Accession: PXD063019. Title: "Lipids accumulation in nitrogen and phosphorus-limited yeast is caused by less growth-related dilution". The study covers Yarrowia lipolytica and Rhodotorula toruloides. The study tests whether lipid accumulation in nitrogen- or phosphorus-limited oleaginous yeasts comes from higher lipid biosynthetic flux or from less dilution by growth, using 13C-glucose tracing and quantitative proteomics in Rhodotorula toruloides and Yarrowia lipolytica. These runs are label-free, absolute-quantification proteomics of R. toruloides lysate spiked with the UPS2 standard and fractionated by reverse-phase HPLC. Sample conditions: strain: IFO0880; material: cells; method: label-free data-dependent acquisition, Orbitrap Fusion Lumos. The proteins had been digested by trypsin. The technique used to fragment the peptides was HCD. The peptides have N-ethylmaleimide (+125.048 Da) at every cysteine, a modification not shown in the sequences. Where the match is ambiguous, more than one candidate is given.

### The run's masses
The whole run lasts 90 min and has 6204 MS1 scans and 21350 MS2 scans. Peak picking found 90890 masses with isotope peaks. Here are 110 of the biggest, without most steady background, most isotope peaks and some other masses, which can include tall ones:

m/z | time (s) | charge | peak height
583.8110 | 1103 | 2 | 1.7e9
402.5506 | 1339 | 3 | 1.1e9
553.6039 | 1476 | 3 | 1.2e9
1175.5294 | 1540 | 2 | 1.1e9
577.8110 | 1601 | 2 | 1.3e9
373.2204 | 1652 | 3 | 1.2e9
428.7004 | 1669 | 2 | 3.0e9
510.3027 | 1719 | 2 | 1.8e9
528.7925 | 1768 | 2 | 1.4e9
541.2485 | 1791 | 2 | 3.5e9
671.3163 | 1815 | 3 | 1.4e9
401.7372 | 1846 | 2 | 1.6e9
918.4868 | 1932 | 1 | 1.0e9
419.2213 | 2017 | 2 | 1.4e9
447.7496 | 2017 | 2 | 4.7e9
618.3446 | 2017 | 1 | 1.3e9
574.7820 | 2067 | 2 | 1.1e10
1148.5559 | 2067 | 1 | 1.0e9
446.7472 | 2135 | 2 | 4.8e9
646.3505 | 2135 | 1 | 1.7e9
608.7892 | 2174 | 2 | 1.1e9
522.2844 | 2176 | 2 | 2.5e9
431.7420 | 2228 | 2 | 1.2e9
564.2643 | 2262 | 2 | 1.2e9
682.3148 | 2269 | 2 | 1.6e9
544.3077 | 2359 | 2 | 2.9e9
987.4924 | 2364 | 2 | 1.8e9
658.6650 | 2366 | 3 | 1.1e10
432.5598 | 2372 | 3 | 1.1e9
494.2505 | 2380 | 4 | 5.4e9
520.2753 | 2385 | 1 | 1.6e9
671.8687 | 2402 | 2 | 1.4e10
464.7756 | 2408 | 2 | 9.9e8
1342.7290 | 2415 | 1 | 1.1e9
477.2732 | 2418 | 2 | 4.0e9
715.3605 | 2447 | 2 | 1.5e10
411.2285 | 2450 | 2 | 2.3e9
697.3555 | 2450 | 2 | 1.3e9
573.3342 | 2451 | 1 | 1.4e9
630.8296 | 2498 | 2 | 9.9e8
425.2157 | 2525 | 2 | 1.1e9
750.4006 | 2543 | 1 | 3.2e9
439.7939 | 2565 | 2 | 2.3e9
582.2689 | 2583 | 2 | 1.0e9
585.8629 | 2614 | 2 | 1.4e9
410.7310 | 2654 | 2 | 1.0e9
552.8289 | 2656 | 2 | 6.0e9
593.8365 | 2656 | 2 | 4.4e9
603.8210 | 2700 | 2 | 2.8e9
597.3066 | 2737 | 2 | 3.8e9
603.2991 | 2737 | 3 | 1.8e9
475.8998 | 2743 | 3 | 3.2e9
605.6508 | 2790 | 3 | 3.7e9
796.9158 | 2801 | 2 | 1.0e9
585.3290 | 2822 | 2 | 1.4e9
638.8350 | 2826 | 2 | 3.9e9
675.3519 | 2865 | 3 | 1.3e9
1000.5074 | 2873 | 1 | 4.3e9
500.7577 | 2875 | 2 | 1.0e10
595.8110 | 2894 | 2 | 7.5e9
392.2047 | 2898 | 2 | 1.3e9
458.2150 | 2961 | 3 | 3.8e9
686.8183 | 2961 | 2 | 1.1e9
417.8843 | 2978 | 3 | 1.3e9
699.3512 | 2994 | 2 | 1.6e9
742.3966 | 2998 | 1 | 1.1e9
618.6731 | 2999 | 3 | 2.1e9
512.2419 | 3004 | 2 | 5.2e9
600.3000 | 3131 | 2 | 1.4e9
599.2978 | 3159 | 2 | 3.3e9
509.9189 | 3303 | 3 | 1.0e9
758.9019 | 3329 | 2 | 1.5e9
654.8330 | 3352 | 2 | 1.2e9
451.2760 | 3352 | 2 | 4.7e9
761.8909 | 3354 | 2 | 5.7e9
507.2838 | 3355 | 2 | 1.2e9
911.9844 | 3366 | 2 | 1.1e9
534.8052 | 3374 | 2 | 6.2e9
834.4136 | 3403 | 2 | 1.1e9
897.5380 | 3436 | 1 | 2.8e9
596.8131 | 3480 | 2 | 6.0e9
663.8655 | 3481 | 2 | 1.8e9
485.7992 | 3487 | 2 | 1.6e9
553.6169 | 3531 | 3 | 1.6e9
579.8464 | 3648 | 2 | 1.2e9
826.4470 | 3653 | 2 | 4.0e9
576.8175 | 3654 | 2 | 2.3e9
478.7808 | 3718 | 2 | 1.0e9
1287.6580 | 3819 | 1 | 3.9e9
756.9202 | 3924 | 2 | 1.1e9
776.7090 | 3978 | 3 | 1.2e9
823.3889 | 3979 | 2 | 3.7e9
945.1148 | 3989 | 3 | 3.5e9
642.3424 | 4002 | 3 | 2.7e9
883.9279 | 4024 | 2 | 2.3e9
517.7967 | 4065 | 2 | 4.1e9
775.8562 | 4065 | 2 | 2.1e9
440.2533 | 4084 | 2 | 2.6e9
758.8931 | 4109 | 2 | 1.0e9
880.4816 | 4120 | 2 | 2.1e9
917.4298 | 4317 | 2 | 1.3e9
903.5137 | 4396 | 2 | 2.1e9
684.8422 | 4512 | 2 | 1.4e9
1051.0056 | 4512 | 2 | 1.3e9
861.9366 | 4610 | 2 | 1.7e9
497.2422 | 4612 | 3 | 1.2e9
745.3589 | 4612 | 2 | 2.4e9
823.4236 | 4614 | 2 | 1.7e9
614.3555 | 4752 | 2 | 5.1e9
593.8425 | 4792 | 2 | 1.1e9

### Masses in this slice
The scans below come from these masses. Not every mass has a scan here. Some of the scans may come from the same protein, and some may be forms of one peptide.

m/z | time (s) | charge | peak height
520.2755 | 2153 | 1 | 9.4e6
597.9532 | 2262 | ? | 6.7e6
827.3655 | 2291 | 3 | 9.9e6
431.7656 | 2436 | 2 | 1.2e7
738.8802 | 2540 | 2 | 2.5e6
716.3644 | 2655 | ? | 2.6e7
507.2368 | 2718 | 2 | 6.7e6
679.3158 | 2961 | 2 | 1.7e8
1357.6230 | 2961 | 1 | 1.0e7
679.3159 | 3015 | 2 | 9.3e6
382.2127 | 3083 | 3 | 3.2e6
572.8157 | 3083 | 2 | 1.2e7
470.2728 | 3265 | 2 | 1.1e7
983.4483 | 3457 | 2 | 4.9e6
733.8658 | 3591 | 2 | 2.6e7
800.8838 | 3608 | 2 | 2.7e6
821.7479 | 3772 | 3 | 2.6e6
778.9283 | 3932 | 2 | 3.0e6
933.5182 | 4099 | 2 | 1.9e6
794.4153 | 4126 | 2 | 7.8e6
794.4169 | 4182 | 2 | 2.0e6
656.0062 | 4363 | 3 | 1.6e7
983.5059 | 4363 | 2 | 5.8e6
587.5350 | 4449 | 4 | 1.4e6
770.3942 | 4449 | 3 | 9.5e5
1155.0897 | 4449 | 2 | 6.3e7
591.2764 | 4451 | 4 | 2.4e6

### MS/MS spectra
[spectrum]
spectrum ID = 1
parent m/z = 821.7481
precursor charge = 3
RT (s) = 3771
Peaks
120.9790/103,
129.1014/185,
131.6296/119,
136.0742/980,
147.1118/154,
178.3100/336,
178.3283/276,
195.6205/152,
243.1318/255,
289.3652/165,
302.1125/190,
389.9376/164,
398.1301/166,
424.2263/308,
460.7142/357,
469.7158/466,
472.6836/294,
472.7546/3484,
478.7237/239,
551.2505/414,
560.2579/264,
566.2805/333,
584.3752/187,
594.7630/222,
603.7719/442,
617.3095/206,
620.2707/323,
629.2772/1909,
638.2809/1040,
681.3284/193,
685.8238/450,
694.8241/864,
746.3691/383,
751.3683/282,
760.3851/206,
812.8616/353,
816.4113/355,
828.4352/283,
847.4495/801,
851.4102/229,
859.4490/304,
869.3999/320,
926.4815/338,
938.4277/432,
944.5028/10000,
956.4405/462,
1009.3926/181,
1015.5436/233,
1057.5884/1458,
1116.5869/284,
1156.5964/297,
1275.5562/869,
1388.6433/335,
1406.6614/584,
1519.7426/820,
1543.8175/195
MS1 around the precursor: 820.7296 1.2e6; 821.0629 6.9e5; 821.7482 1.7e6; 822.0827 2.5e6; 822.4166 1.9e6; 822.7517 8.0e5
Fragment assignments:
ion	m/z
y1	147.1118
y6	566.2805
y9	847.4495
y9++	424.2263
y10	944.5028
y10++	472.7546
y11	1057.5884
b7	681.3284
b9	869.3999
b10	956.4405
b10++	478.7237
b11++	560.2579
b12++	603.7719
b14	1406.6614
b15	1519.7426
b15++	760.3851
y1-H2O	129.1014
y10-H2O	926.4815
b9-H2O	851.4102
b10-H2O	938.4277
b10-H2O++	469.7158
b11-H2O++	551.2505
b12-H2O++	594.7630
b13-H2O	1275.5562
b13-H2O++	638.2809
b14-H2O	1388.6433
b14-H2O++	694.8241
b15-H2O++	751.3683
imm. Y	136.0742
Likeliest peptide: TAAHQTASTSYSSLLPPALSASSSK (fairly confident)
Likely interfering peptide: EGNDLYHEM(+15.99)IETGVIQLENDK/3 at m/z 821.71, with y6 746.3691, y7 859.4490, y9 1015.5436, y10 1116.5869

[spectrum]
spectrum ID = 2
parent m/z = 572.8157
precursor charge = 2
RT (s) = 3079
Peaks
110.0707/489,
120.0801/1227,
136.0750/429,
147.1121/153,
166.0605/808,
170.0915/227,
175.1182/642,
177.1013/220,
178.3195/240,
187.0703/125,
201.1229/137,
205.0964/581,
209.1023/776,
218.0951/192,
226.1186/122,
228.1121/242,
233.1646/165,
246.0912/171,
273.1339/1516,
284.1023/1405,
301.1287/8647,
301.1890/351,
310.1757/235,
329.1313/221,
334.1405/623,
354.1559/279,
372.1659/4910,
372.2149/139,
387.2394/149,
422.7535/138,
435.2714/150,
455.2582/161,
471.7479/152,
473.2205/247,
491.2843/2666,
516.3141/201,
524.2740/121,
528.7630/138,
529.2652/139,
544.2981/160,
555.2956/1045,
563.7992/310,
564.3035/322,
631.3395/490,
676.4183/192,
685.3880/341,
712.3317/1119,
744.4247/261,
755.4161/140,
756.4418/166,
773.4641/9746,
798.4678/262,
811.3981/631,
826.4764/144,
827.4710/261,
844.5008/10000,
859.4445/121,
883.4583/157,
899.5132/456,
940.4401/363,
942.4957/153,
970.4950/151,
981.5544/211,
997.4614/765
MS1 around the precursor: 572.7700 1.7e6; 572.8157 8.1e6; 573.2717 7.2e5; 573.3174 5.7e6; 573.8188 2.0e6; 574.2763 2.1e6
Fragment assignments:
ion	m/z
y1	175.1182
y3	435.2714
y5	676.4183
y6	773.4641
y6++	387.2394
y7	844.5008
y7++	422.7535
y8	981.5544
y8++	491.2843
b2	301.1287
b3	372.1659
y6-NH3	756.4418
y7-NH3	827.4710
b3-H2O	354.1559
a2	273.1339
p-NH3++	564.3035
internal-HA	209.1023
internal-PQ	226.1186
imm. H	110.0707
imm. F	120.0801
imm. Y	136.0750
Likeliest peptide: YHAPQLFLR (confident)
Likely interfering peptide: FGEVGMDVYK/2 at m/z 572.77, with y1 147.1121, b2 205.0964, y2 310.1757, b3 334.1405, y4 524.2740, y6 712.3317, y7 811.3981, y8 940.4401, y9 997.4614

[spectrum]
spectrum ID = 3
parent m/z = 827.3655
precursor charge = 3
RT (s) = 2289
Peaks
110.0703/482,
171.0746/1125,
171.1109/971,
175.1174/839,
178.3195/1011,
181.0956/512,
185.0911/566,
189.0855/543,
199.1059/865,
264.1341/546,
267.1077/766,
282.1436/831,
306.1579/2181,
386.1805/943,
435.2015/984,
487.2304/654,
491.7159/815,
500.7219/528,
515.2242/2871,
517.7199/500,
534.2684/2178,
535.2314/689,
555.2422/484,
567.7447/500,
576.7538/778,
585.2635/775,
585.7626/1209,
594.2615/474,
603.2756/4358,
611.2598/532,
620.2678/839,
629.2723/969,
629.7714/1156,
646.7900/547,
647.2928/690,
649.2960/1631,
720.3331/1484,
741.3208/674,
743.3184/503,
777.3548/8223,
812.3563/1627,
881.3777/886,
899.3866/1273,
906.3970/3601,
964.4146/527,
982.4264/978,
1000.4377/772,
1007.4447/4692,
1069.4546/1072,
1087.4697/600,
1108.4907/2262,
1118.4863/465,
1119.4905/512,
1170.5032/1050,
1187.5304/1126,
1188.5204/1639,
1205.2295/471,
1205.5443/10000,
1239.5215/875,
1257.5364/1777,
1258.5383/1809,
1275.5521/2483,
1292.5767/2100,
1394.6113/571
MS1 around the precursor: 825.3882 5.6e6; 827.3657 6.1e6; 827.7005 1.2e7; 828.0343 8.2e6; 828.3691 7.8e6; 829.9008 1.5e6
Fragment assignments:
ion	m/z
y1	175.1174
y2	306.1579
y3	435.2015
y4	534.2684
y5	649.2960
y6	720.3331
y7	777.3548
y8	906.3970
y9	1007.4447
y10	1108.4907
y11	1205.5443
y11++	603.2756
y12	1292.5767
y12++	646.7900
b3	386.1805
b4	515.2242
b6	741.3208
b7	812.3563
b8	899.3866
b9	1000.4377
b9++	500.7219
b10	1087.4697
b11	1188.5204
b12	1275.5521
y11-H2O	1187.5304
b5-H2O	594.2615
b8-H2O	881.3777
b9-H2O	982.4264
b9-H2O++	491.7159
b10-H2O	1069.4546
b10-H2O++	535.2314
b11-H2O	1170.5032
b12-H2O	1257.5364
b12-H2O++	629.2723
a4	487.2304
internal-ST-H2O	171.0746
internal-PT-CO	171.1109
internal-PT-H2O	181.0956
internal-SP	185.0911
internal-ST	189.0855
internal-PT	199.1059
internal-HE	267.1077
imm. H	110.0703
b12-H2O++ isotope	629.7714
y12++ isotope	647.2928
b12-H2O isotope	1258.5383
Likeliest peptide: FTHEPEASTSTSPTTEGADVEMR (confident)

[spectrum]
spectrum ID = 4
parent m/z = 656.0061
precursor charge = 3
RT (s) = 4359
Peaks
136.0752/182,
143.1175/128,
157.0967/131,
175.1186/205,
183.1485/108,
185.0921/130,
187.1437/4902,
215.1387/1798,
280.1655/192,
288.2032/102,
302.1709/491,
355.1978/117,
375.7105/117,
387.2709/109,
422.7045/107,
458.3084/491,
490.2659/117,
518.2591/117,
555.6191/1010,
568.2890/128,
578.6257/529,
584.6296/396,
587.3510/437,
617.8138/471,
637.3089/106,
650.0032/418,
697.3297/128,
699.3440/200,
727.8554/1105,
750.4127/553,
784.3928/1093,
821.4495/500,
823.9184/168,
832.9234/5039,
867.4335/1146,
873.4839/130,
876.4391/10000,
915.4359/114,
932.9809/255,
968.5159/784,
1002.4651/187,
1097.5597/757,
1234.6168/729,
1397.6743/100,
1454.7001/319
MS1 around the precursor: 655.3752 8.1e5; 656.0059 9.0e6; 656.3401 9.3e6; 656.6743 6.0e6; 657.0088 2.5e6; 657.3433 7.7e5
Fragment assignments:
ion	m/z
y1	175.1186
y2	288.2032
y3	387.2709
y4	458.3084
y5	587.3510
y6	750.4127
y6++	375.7105
y7	821.4495
y8	968.5159
y9	1097.5597
y10	1234.6168
y10++	617.8138
y11	1397.6743
y11++	699.3440
y12	1454.7001
y12++	727.8554
y13++	784.3928
y14++	832.9234
y14+++	555.6191
y15++	876.4391
y15+++	584.6296
y16++	932.9809
b2	215.1387
b3	302.1709
y14-H2O++	823.9184
y15-H2O++	867.4335
a2	187.1437
p-H2O+++	650.0032
internal-SP-CO	157.0967
internal-SP	185.0921
internal-SPLG	355.1978
internal-PLGYH	568.2890
internal-PLGYHE	697.3297
imm. Y	136.0752
Likeliest peptide: TLSPLGYHEFAYEAVLR (tentative) / TISPLGYHEFAYEAVLR (doubtful)
I/L variants: identical fragment masses.

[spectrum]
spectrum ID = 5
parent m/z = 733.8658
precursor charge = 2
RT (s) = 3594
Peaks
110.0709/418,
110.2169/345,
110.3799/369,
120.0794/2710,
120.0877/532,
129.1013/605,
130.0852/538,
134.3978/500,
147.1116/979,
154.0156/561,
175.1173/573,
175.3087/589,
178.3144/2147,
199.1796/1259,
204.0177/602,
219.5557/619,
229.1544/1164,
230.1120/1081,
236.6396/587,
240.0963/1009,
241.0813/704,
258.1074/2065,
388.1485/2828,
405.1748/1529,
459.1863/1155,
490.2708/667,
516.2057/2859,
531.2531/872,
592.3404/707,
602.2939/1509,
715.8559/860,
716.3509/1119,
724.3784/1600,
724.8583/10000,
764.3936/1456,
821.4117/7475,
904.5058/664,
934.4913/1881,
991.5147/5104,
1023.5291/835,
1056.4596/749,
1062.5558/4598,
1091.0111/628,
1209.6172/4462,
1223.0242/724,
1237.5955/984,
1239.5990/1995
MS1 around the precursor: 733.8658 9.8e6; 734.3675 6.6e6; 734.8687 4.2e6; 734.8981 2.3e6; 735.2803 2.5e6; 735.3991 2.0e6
Fragment assignments:
ion	m/z
y1	147.1116
y5	592.3404
y7	764.3936
y8	821.4117
y9	934.4913
y10	991.5147
y11	1062.5558
y12	1209.6172
b2	258.1074
b3	405.1748
y1-H2O	129.1013
y1-NH3	130.0852
y2-NH3	229.1544
b2-H2O	240.0963
b2-NH3	241.0813
b3-NH3	388.1485
b4-NH3	459.1863
b5-NH3	516.2057
b11-H2O	1056.4596
a2	230.1120
p-H2O++	724.8583
imm. F	120.0794
Likeliest peptide: QEFAGLGGDAQFVK (confident)

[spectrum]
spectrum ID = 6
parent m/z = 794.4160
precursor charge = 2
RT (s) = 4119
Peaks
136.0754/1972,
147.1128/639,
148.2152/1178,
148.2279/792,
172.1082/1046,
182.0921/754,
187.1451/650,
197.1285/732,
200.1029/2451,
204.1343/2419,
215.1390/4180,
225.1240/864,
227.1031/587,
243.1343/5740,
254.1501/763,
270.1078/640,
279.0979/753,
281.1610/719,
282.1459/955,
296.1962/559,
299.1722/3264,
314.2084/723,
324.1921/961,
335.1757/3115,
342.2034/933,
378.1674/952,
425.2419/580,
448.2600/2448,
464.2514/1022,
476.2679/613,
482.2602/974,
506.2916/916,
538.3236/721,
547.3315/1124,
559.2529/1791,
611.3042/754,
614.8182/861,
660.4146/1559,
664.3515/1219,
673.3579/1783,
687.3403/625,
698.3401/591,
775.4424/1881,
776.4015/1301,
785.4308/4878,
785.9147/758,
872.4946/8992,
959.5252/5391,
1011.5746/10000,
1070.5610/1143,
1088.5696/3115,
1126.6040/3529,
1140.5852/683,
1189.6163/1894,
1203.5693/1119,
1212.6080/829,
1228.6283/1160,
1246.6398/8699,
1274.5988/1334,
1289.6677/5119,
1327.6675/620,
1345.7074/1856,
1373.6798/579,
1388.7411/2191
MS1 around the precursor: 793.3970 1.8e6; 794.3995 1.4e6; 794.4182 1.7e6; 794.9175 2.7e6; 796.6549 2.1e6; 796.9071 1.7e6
Fragment assignments:
ion	m/z
y1	147.1128
y2	204.1343
y3	335.1757
y4	448.2600
y5	547.3315
y6	660.4146
y7	775.4424
y8	872.4946
y9	959.5252
y10	1088.5696
y11	1189.6163
y12	1246.6398
y13	1345.7074
y13++	673.3579
b2	243.1343
b3	342.2034
b11	1140.5852
y10-H2O	1070.5610
y12-H2O	1228.6283
y12-H2O++	614.8182
y13-H2O++	664.3515
b2-H2O	225.1240
b3-H2O	324.1921
b5-H2O	482.2602
b6-H2O	611.3042
b7-H2O	698.3401
a2	215.1390
a3	314.2084
p-NH3++	785.9147
internal-PDLV	425.2419
internal-PDLVI	538.3236
Likeliest peptide: ELVGTESPDLVIMGK (confident)

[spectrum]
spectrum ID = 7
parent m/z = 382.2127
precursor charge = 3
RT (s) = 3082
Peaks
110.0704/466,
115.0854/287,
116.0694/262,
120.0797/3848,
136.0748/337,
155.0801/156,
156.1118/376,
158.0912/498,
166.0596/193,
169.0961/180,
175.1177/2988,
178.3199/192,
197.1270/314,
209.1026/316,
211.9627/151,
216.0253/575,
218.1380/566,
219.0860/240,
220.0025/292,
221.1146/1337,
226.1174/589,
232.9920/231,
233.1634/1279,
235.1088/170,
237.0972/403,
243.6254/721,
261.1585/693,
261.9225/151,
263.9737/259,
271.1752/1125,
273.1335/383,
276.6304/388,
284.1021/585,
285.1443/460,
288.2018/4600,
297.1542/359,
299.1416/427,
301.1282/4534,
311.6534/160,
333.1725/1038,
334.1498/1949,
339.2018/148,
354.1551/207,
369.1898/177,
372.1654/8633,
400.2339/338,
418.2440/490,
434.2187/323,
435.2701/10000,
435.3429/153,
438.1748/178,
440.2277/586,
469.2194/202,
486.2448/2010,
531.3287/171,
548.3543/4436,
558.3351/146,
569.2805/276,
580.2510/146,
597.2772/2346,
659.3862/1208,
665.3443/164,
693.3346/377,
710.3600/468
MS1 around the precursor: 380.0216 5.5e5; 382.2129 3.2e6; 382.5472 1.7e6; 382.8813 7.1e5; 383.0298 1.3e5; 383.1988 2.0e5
Same neutral mass as scan 2, in a different charge state and at about the same time. The peaks in common include that scan's b2, b3, y1 and y3.
Fragment assignments:
ion	m/z
y1	175.1177
y2	288.2018
y3	435.2701
y3++	218.1380
y4	548.3543
b2	301.1282
b3	372.1654
b4	469.2194
b5	597.2772
b5++	299.1416
b6	710.3600
y1-NH3	158.0912
y2-NH3	271.1752
y3-NH3	418.2440
y4-NH3	531.3287
y5-NH3	659.3862
b3-H2O	354.1551
b5-NH3	580.2510
b6-NH3	693.3346
a2	273.1335
a5	569.2805
internal-AP	169.0961
internal-HA	209.1026
internal-PQ	226.1174
internal-LF-CO	233.1634
internal-LF	261.1585
internal-APQ	297.1542
internal-PQL	339.2018
imm. H	110.0704
imm. F	120.0797
imm. Y	136.0748
Likeliest peptide: YHAPQLFLR (confident)

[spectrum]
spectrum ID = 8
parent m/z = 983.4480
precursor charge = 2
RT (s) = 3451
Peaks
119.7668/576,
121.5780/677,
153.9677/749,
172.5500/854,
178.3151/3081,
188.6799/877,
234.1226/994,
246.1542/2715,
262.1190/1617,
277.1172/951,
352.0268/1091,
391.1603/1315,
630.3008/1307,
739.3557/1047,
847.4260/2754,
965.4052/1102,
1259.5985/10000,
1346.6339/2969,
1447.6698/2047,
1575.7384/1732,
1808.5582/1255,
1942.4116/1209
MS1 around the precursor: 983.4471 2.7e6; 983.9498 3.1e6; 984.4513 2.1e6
Fragment assignments:
ion	m/z
y2	246.1542
y9	847.4260
y12	1259.5985
y12++	630.3008
y13	1346.6339
y14	1447.6698
y16	1575.7384
b2	262.1190
b3	391.1603
a2	234.1226
internal-FE	277.1172
Likeliest peptide: NFEGATSPWEGTGTGIDAR (fairly confident)

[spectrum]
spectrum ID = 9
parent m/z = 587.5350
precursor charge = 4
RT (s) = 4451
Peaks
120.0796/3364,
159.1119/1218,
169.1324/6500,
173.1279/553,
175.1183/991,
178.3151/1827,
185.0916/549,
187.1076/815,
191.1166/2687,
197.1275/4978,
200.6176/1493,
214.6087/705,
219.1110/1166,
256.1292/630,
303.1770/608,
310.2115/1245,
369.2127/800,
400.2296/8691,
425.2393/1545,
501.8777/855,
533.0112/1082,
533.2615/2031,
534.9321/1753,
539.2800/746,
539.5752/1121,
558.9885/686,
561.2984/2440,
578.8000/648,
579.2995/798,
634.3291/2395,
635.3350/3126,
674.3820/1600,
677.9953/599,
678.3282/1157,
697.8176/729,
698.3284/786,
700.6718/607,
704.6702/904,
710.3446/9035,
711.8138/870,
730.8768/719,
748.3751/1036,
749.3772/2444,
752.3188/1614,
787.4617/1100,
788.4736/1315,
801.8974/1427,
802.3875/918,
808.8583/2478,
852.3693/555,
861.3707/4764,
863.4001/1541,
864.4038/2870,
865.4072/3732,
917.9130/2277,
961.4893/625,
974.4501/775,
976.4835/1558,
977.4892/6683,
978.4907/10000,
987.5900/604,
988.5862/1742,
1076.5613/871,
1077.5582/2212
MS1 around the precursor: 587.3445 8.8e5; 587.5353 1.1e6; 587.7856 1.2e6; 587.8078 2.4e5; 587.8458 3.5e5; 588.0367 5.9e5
Fragment assignments:
ion	m/z
y1	175.1183
y3	303.1770
y4	400.2296
y4++	200.6176
y10	1076.5613
y16++	801.8974
y22++++	533.0112
b2	219.1110
a2	191.1166
imm. F	120.0796
y22++++ isotope	533.2615
Likeliest peptide: FAPSSSPAPSSAPSLPSDLIPGAR + a calcium ion in place of two protons (+37.947 Da) (site open) (tentative)

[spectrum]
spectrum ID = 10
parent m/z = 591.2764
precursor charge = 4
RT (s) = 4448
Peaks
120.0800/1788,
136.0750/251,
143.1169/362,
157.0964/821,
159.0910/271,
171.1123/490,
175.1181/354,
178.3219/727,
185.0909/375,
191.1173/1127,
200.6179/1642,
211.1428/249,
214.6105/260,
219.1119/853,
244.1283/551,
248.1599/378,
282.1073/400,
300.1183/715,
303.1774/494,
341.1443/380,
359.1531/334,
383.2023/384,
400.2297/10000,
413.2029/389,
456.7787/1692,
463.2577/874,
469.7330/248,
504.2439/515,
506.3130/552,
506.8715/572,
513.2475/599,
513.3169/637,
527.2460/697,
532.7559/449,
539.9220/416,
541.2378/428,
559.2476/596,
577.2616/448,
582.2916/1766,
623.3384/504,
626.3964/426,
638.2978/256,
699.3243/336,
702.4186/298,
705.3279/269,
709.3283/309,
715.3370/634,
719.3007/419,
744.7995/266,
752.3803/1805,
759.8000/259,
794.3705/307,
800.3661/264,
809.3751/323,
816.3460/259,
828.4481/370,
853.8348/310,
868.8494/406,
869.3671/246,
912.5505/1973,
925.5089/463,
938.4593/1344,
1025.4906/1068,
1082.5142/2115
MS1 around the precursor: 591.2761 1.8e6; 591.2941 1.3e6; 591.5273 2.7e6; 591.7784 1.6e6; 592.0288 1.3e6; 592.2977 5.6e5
Fragment assignments: -
Likeliest peptide: no confident match

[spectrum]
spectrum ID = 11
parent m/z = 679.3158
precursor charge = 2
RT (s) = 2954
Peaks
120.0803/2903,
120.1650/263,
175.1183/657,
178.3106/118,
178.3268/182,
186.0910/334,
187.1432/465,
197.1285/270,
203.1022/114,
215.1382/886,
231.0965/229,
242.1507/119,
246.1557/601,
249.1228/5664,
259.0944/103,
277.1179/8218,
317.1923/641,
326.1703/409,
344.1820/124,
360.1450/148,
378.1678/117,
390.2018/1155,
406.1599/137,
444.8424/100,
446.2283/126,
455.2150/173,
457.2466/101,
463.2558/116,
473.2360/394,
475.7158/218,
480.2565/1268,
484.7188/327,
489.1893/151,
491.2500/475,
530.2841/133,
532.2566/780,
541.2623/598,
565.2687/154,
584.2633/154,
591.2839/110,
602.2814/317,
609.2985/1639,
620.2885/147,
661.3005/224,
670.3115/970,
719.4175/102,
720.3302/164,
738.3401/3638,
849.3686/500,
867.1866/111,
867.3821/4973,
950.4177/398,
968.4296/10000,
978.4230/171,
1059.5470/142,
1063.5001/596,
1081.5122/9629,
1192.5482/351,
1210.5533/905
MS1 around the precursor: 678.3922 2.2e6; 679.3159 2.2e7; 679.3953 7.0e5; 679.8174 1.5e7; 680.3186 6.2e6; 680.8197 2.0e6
Fragment assignments:
ion	m/z
y1	175.1183
y2	246.1557
y3	317.1923
y4	480.2565
y5	609.2985
y6	738.3401
y7	867.3821
y8	968.4296
y8++	484.7188
y9	1081.5122
y9++	541.2623
y10	1210.5533
b2	277.1179
b3	390.2018
b4	491.2500
b5	620.2885
y5-H2O	591.2839
y6-H2O	720.3302
y7-H2O	849.3686
y8-H2O	950.4177
y8-H2O++	475.7158
y9-H2O	1063.5001
y9-H2O++	532.2566
y10-H2O	1192.5482
b4-H2O	473.2360
b5-H2O	602.2814
a2	249.1228
a4	463.2558
p-H2O++	670.3115
internal-LT-CO	187.1432
internal-LT-H2O	197.1285
internal-TE-CO	203.1022
internal-LT	215.1382
internal-TE	231.0965
internal-EE	259.0944
internal-ELT-H2O	326.1703
internal-ELT	344.1820
imm. F	120.0803
Likeliest peptide: FELTEEEYAAR (confident)

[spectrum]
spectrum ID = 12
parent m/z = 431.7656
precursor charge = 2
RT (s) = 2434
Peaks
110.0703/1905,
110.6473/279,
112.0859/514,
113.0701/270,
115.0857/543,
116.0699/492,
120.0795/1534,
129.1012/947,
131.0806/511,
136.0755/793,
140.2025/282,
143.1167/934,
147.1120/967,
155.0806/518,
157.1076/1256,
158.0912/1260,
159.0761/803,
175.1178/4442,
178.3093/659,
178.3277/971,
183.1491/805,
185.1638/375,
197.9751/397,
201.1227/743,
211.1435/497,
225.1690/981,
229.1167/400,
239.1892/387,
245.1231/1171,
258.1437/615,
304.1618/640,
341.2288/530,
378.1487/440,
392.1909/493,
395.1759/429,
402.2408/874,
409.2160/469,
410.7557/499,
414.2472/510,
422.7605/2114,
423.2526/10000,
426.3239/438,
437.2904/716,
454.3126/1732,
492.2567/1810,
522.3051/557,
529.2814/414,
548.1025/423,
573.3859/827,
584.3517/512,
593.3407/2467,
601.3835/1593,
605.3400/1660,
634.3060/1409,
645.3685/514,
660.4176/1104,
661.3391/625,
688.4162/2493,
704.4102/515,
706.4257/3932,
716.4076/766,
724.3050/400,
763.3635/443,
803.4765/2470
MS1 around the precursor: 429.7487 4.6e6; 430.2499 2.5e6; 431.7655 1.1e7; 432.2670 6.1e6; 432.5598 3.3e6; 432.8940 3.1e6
Fragment assignments:
ion	m/z
y1	175.1178
y3	409.2160
y4	522.3051
y5	593.3407
y6	706.4257
b3	341.2288
b4	454.3126
b5	601.3835
b6	688.4162
y1-H2O	157.1076
y1-NH3	158.0912
y2-NH3	245.1231
y3-NH3	392.1909
b4-NH3	437.2904
b5-NH3	584.3517
a5	573.3859
a6	660.4176
p-H2O++	422.7605
p-NH3++	423.2526
imm. R-NH3	112.0859
imm. F	120.0795
Likeliest peptide: RLAIFSR (fairly confident)

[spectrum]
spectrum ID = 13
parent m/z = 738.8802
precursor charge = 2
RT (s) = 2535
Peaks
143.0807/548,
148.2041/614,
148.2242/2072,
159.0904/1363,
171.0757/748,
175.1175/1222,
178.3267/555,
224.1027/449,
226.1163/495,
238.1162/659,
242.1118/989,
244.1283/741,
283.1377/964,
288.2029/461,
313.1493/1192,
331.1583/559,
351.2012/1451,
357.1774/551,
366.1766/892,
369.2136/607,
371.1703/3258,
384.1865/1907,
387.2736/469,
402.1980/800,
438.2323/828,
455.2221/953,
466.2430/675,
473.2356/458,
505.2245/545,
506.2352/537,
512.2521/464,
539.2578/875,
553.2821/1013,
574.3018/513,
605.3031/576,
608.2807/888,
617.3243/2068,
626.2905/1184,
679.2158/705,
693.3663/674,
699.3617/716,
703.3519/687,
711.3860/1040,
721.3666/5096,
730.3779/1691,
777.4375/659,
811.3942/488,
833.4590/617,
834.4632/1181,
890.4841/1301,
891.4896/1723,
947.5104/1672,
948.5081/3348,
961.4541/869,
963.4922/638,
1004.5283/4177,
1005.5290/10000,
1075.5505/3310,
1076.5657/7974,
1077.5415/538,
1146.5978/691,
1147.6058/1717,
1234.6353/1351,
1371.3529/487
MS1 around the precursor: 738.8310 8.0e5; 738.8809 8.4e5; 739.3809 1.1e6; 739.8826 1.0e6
Fragment assignments:
ion	m/z
y1	175.1175
y2	288.2029
y3	387.2736
y8	833.4590
y9	890.4841
y10	947.5104
y11	1004.5283
y12	1075.5505
y13	1146.5978
y14++	617.3243
y16++	703.3519
b2	143.0807
b3	244.1283
b4	331.1583
b5	402.1980
b6	473.2356
b3-H2O	226.1163
b4-H2O	313.1493
b5-H2O	384.1865
b6-H2O	455.2221
b7-H2O	512.2521
b9-H2O	626.2905
p-NH3++	730.3779
Likeliest peptide: AATSAAGGGGGGQFVLR (confident)

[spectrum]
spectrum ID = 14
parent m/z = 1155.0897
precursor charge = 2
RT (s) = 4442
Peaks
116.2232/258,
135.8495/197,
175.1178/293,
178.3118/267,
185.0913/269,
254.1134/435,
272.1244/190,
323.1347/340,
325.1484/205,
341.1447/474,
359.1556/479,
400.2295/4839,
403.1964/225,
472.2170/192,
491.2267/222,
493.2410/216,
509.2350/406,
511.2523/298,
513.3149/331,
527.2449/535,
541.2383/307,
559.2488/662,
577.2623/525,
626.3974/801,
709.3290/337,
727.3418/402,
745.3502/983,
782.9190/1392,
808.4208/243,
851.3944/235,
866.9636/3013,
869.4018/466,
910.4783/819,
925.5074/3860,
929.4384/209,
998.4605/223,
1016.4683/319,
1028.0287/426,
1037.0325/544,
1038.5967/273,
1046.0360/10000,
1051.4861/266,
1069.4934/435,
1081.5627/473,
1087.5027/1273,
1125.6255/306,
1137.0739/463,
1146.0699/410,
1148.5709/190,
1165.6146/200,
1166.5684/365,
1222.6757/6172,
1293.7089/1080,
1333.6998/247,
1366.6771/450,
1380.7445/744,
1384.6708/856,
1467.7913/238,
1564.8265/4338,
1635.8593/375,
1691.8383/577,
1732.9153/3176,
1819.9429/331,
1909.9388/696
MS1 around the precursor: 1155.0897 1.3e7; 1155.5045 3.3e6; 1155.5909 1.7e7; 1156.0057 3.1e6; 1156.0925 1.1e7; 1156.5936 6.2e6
Fragment assignments:
ion	m/z
y1	175.1178
y4	400.2295
y5	513.3149
y6	626.3974
y9	925.5074
y10	1038.5967
y11	1125.6255
y12	1222.6757
y13	1293.7089
y14	1380.7445
y15	1467.7913
y16	1564.8265
y16++	782.9190
y17	1635.8593
y18	1732.9153
y18++	866.9636
y19	1819.9429
y19++	910.4783
y22++	1046.0360
y23++	1081.5627
b4	403.1964
b6	577.2623
b8	745.3502
b10	929.4384
b11	1016.4683
b12	1087.5027
b15	1384.6708
b20	1909.9388
y22-H2O++	1037.0325
b5-H2O	472.2170
b6-H2O	559.2488
b8-H2O	727.3418
b11-H2O	998.4605
b12-H2O	1069.4934
internal-PS	185.0913
internal-PSS-H2O	254.1134
internal-PSS	272.1244
internal-PSSS	359.1556
internal-PAPSSA	511.2523
internal-PSSSPA	527.2449
Likeliest peptide: FAPSSSPAPSSAPSLPSDLIPGAR (confident)

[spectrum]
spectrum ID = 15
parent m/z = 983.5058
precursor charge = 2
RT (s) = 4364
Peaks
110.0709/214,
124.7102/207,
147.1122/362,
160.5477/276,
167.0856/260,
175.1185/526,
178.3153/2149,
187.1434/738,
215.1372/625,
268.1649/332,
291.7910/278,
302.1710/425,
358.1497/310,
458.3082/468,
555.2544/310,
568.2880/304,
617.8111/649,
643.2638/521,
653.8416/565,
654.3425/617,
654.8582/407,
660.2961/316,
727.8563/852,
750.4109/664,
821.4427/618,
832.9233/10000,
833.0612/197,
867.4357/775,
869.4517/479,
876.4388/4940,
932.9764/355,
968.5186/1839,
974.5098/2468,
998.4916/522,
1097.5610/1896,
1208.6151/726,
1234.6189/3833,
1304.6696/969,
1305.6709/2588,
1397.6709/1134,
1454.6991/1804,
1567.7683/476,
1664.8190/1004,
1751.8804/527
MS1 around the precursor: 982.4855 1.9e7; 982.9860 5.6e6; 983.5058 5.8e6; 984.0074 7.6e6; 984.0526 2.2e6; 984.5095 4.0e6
Fragment assignments:
ion	m/z
y1	175.1185
y4	458.3082
y6	750.4109
y7	821.4427
y8	968.5186
y9	1097.5610
y10	1234.6189
y10++	617.8111
y11	1397.6709
y12	1454.6991
y12++	727.8563
y13	1567.7683
y14	1664.8190
y14++	832.9233
y15	1751.8804
y15++	876.4388
y16++	932.9764
b2	215.1372
b3	302.1710
b8	869.4517
b9	998.4916
y15-H2O++	867.4357
a2	187.1434
p-H2O++	974.5098
internal-PLG	268.1649
internal-GYH	358.1497
internal-PLGYH	568.2880
imm. H	110.0709
Likeliest peptide: TLSPLGYHEFAYEAVLR (tentative) / TISPLGYHEFAYEAVLR (doubtful)
I/L variants: identical fragment masses.

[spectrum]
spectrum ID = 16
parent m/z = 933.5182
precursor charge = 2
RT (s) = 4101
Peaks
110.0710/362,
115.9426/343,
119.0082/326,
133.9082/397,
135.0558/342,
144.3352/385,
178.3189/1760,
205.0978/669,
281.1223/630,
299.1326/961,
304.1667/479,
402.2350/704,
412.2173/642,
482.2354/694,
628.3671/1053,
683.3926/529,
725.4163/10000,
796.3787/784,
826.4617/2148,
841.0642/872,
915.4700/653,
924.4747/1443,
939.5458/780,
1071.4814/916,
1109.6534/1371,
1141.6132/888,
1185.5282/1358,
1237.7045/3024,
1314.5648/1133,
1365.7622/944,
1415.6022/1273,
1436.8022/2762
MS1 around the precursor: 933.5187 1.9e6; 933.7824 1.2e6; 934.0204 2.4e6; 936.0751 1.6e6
Fragment assignments:
ion	m/z
y6	628.3671
y7	725.4163
y8	826.4617
y9	939.5458
y11	1109.6534
y13	1237.7045
y14	1365.7622
y14++	683.3926
y15	1436.8022
b13	1141.6132
b4-H2O	299.1326
b5-H2O	412.2173
b10-H2O	796.3787
Likeliest peptide: GASTIAQGAGLLTPPPSLSK (fairly confident)

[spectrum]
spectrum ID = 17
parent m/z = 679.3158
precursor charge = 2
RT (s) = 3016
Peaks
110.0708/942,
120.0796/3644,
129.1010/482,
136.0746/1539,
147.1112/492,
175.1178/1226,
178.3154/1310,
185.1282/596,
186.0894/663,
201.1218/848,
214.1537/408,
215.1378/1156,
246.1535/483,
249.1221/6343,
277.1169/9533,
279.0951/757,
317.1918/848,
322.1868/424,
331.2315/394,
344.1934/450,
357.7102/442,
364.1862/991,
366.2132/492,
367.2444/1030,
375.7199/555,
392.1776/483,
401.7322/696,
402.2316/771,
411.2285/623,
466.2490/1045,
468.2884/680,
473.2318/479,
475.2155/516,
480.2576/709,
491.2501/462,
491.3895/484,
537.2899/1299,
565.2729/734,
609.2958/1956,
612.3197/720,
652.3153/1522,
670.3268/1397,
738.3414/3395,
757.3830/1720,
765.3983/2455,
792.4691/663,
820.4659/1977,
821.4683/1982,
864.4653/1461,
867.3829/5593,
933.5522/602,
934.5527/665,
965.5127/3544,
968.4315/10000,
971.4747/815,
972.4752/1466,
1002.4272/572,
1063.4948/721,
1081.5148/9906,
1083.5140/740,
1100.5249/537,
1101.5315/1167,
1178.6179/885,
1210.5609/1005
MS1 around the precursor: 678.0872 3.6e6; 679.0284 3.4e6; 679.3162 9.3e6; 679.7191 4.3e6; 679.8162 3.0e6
Same precursor as scan 11. Shared peaks include that scan's y3, y4, y5, y6, y7, y8, y9 and y10.
Fragment assignments:
ion	m/z
y1	175.1178
y2	246.1535
y3	317.1918
y4	480.2576
y5	609.2958
y6	738.3414
y7	867.3829
y8	968.4315
y9	1081.5148
y10	1210.5609
b2	277.1169
b4	491.2501
y9-H2O	1063.4948
b4-H2O	473.2318
a2	249.1221
internal-LT	215.1378
imm. F	120.0796
imm. Y	136.0746
Likeliest peptide: FELTEEEYAAR (confident)

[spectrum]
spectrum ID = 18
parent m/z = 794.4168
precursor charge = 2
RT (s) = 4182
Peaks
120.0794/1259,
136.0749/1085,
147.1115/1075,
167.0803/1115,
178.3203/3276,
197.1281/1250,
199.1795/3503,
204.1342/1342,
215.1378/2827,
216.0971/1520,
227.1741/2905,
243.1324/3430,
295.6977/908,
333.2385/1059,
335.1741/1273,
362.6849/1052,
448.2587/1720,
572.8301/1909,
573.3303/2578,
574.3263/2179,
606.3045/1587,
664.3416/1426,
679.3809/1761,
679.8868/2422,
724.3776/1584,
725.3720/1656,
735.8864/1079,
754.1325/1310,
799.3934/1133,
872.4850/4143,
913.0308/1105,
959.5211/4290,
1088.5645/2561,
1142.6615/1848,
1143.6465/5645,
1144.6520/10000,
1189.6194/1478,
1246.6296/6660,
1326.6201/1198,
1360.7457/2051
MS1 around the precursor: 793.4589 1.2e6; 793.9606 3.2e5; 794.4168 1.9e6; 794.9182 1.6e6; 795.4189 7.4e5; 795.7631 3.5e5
Same precursor as scan 6. Recurring here: scan 6's y2, y3, y4, y8, y9, y10, y11 and y12.
Fragment assignments:
ion	m/z
y1	147.1115
y2	204.1342
y3	335.1741
y4	448.2587
y8	872.4850
y9	959.5211
y10	1088.5645
y11	1189.6194
y12	1246.6296
b2	243.1324
y13-H2O++	664.3416
a2	215.1378
Likeliest peptide: ELVGTESPDLVIMGK (confident)

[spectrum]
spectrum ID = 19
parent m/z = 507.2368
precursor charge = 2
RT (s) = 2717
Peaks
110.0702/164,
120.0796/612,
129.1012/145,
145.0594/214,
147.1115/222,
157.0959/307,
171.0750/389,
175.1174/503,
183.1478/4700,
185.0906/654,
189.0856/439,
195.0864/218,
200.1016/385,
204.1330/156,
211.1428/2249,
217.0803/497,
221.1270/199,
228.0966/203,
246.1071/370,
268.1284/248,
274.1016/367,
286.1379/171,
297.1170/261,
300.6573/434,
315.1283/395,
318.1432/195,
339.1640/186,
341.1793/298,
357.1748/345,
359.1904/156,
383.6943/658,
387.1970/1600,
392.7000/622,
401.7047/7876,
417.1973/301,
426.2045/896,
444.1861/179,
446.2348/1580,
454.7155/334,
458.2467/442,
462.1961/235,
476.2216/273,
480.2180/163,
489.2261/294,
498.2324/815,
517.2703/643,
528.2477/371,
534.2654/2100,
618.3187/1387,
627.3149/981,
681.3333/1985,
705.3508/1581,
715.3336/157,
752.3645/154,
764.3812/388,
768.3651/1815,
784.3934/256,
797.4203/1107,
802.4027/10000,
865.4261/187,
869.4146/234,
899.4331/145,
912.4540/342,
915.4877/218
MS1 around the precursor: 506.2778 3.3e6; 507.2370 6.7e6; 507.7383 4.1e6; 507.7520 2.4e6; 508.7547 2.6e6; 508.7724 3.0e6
Fragment assignments:
ion	m/z
y1	175.1174
y3	387.1970
y4	534.2654
y5	681.3333
y6	768.3651
y7	869.4146
b2	145.0594
b3	246.1071
y7-H2O++	426.2045
y8-H2O++	454.7155
b3-H2O	228.0966
b4-H2O	315.1283
b5-H2O	462.1961
p-H2O++	498.2324
imm. F	120.0796
Likeliest peptide: SGTSFFPDR (confident)
Likely interfering peptide: TDGIVSYMK/2 at m/z 507.25, with y1 147.1115, b2 217.0803, b3 274.1016, y4 528.2477, y5 627.3149, y7 797.4203

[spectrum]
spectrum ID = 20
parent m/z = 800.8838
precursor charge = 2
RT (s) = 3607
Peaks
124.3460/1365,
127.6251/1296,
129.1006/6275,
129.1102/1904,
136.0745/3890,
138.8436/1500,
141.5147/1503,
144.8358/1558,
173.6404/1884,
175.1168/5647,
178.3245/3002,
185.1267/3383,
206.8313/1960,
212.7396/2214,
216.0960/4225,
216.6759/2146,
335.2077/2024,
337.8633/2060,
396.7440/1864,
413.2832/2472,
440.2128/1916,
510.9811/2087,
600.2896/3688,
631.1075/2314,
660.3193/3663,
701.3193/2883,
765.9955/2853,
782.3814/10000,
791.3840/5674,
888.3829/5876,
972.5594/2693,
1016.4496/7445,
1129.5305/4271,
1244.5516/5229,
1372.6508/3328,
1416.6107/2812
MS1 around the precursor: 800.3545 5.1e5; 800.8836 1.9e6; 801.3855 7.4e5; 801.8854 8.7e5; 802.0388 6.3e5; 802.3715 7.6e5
Fragment assignments:
ion	m/z
y1	175.1168
y5	660.3193
y6	888.3829
y7	1016.4496
y8	1129.5305
y9	1244.5516
y11	1416.6107
b2	185.1267
Likeliest peptide: LAATDLQCDLQER (confident)

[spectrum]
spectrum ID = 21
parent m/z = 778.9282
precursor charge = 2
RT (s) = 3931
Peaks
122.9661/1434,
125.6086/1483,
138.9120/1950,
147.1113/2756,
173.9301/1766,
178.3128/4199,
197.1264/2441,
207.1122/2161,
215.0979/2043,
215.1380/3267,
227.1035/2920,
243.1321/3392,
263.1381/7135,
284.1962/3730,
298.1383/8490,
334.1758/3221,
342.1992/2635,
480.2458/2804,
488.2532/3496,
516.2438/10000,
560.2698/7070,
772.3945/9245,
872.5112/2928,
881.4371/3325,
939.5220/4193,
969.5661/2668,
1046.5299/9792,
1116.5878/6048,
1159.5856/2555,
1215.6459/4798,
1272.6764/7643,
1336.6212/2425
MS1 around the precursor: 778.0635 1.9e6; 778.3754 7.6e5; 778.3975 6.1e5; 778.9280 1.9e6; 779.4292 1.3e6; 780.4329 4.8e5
Fragment assignments:
ion	m/z
y1	147.1113
y9	872.5112
y11	1116.5878
y12	1215.6459
b2	243.1321
b3	342.1992
a2	215.1380
Likeliest peptide: EIVVDEQLGGTVLGK (leaning)

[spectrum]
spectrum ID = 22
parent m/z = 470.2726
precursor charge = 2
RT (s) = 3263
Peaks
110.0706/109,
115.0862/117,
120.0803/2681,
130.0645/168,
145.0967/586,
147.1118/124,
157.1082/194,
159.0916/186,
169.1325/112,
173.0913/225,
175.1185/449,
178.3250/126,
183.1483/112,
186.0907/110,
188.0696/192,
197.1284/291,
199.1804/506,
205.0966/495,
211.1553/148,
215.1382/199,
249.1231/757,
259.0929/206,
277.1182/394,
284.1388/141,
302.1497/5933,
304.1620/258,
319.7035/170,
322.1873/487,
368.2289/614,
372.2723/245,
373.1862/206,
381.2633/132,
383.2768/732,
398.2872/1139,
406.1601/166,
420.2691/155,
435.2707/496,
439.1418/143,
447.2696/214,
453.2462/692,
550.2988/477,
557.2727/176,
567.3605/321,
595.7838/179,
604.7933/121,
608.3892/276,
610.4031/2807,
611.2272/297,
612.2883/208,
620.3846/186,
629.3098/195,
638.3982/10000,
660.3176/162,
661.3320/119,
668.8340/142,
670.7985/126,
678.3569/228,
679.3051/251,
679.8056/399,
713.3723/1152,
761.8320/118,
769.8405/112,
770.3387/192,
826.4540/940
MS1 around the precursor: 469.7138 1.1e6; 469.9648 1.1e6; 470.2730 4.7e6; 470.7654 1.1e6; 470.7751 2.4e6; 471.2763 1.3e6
Fragment assignments:
ion	m/z
y1	205.0966
y2	302.1497
y3	373.1862
y5	557.2727
y6	713.3723
y7	826.4540
b3	383.2768
b5	567.3605
b6	638.3982
b6++	319.7035
b7++	368.2289
y2-H2O	284.1388
b6-H2O	620.3846
a2	199.1804
a6	610.4031
imm. W	159.0916
Likeliest peptide: ILRPSAPW (confident)

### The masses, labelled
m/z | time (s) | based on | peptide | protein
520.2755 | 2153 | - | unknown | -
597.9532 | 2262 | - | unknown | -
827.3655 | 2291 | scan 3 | FTHEPEASTSTSPTTEGADVEMR | Signal recognition particle subunit SRP14 (A0A0K3C4R3)
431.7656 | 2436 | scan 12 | RLAIFSR | MutS domain V-domain containing protein (A0A2T0A858)
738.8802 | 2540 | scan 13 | AATSAAGGGGGGQFVLR | Signal recognition particle subunit SRP14 (A0A0K3C4R3)
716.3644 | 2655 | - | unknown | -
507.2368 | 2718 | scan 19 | SGTSFFPDR | DEAD/DEAH box helicase domain protein (A0A2T0A2I0)
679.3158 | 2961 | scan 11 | FELTEEEYAAR | Tubulin-folding cofactor B (A0A0K3CNL0)
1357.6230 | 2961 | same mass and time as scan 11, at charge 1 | FELTEEEYAAR | Tubulin-folding cofactor B (A0A0K3CNL0)
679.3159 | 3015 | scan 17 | FELTEEEYAAR | Tubulin-folding cofactor B (A0A0K3CNL0)
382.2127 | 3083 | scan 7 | YHAPQLFLR | MutS domain V-domain containing protein (A0A2T0A858)
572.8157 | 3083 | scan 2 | YHAPQLFLR | MutS domain V-domain containing protein (A0A2T0A858)
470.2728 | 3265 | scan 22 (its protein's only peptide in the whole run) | ILRPSAPW | BY PROTMAP: gi|472586133|gb|EMS23661.1| methyltransferase type 11 [Rhodosporidium toruloides NP11] gi|647397783|emb|CDR41041.1| RHTO0S05e11078g1_1 [Rhodosporidium toruloides] (A0A0K3CKY1) (rests on one peptide)
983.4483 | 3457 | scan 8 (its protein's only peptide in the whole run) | NFEGATSPWEGTGTGIDAR | NADH:ubiquinone oxidoreductase 30kDa subunit domain-containing protein (A0A2S9ZWC2) (rests on one peptide)
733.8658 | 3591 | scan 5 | QEFAGLGGDAQFVK | DEAD/DEAH box helicase domain protein (A0A2T0A2I0)
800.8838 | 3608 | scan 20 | LAATDLQCDLQER | MutS domain V-domain containing protein (A0A2T0A858)
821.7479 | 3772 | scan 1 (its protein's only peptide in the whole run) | TAAHQTASTSYSSLLPPALSASSSK | Proteophosphoglycan ppg4 (A0A0K3C6G3) (rests on one peptide)
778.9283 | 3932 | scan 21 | EIVVDEQLGGTVLGK (uncertain) | MutS domain V-domain containing protein (A0A2T0A858), if the peptide is right
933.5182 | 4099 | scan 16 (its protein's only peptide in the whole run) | GASTIAQGAGLLTPPPSLSK | BY PROTMAP: gi|342319421|gb|EGU11370.1| Proteophosphoglycan ppg4 [Rhodotorula glutinis ATCC 204091] (A0A0K3CGA2) (rests on one peptide)
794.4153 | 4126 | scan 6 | ELVGTESPDLVIMGK | Probable electron transfer flavoprotein subunit beta (A0A061BBX0)
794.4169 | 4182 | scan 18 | ELVGTESPDLVIMGK | Probable electron transfer flavoprotein subunit beta (A0A061BBX0)
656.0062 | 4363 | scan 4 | TLSPLGYHEFAYEAVLR (I or L uncertain) | DEAD/DEAH box helicase domain protein (A0A2T0A2I0)
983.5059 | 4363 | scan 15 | TLSPLGYHEFAYEAVLR (I or L uncertain) | DEAD/DEAH box helicase domain protein (A0A2T0A2I0)
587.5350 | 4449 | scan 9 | FAPSSSPAPSSAPSLPSDLIPGAR with a calcium ion in place of two protons (+37.947 Da) (unlocalised) (only a guess) | Tubulin-folding cofactor B (A0A0K3CNL0), if the peptide is right
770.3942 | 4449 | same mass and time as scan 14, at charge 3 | FAPSSSPAPSSAPSLPSDLIPGAR | Tubulin-folding cofactor B (A0A0K3CNL0)
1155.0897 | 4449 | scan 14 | FAPSSSPAPSSAPSLPSDLIPGAR | Tubulin-folding cofactor B (A0A0K3CNL0)
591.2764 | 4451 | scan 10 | unknown | -

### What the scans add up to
- Scans 2, 7, 12 and 20: 3 peptides of MutS domain V-domain containing protein (AAT19DRAFT_14548, A0A2T0A858). These scans cover residues 645-666 and 690-696 of its 1025 residues. Scan 21 may belong here too.
- Scans 3 and 13: 2 peptides of Signal recognition particle subunit SRP14 (FGENESH: predicted gene_1.490, A0A0K3C4R3). These scans cover residues 33-55 and 150-166 of its 209 residues.
- Scans 4, 5, 15 and 19: 3 peptides of DEAD/DEAH box helicase domain protein (AAT19DRAFT_9539, A0A2T0A2I0). These scans cover residues 363-379, 429-442 and 474-482 of its 616 residues.
- Scans 11, 14 and 17: 2 peptides of Tubulin-folding cofactor B (FGENESH: predicted gene_16.106, A0A0K3CNL0). These scans cover residues 113-123 and 139-162 of its 252 residues. Scan 9 may belong here too.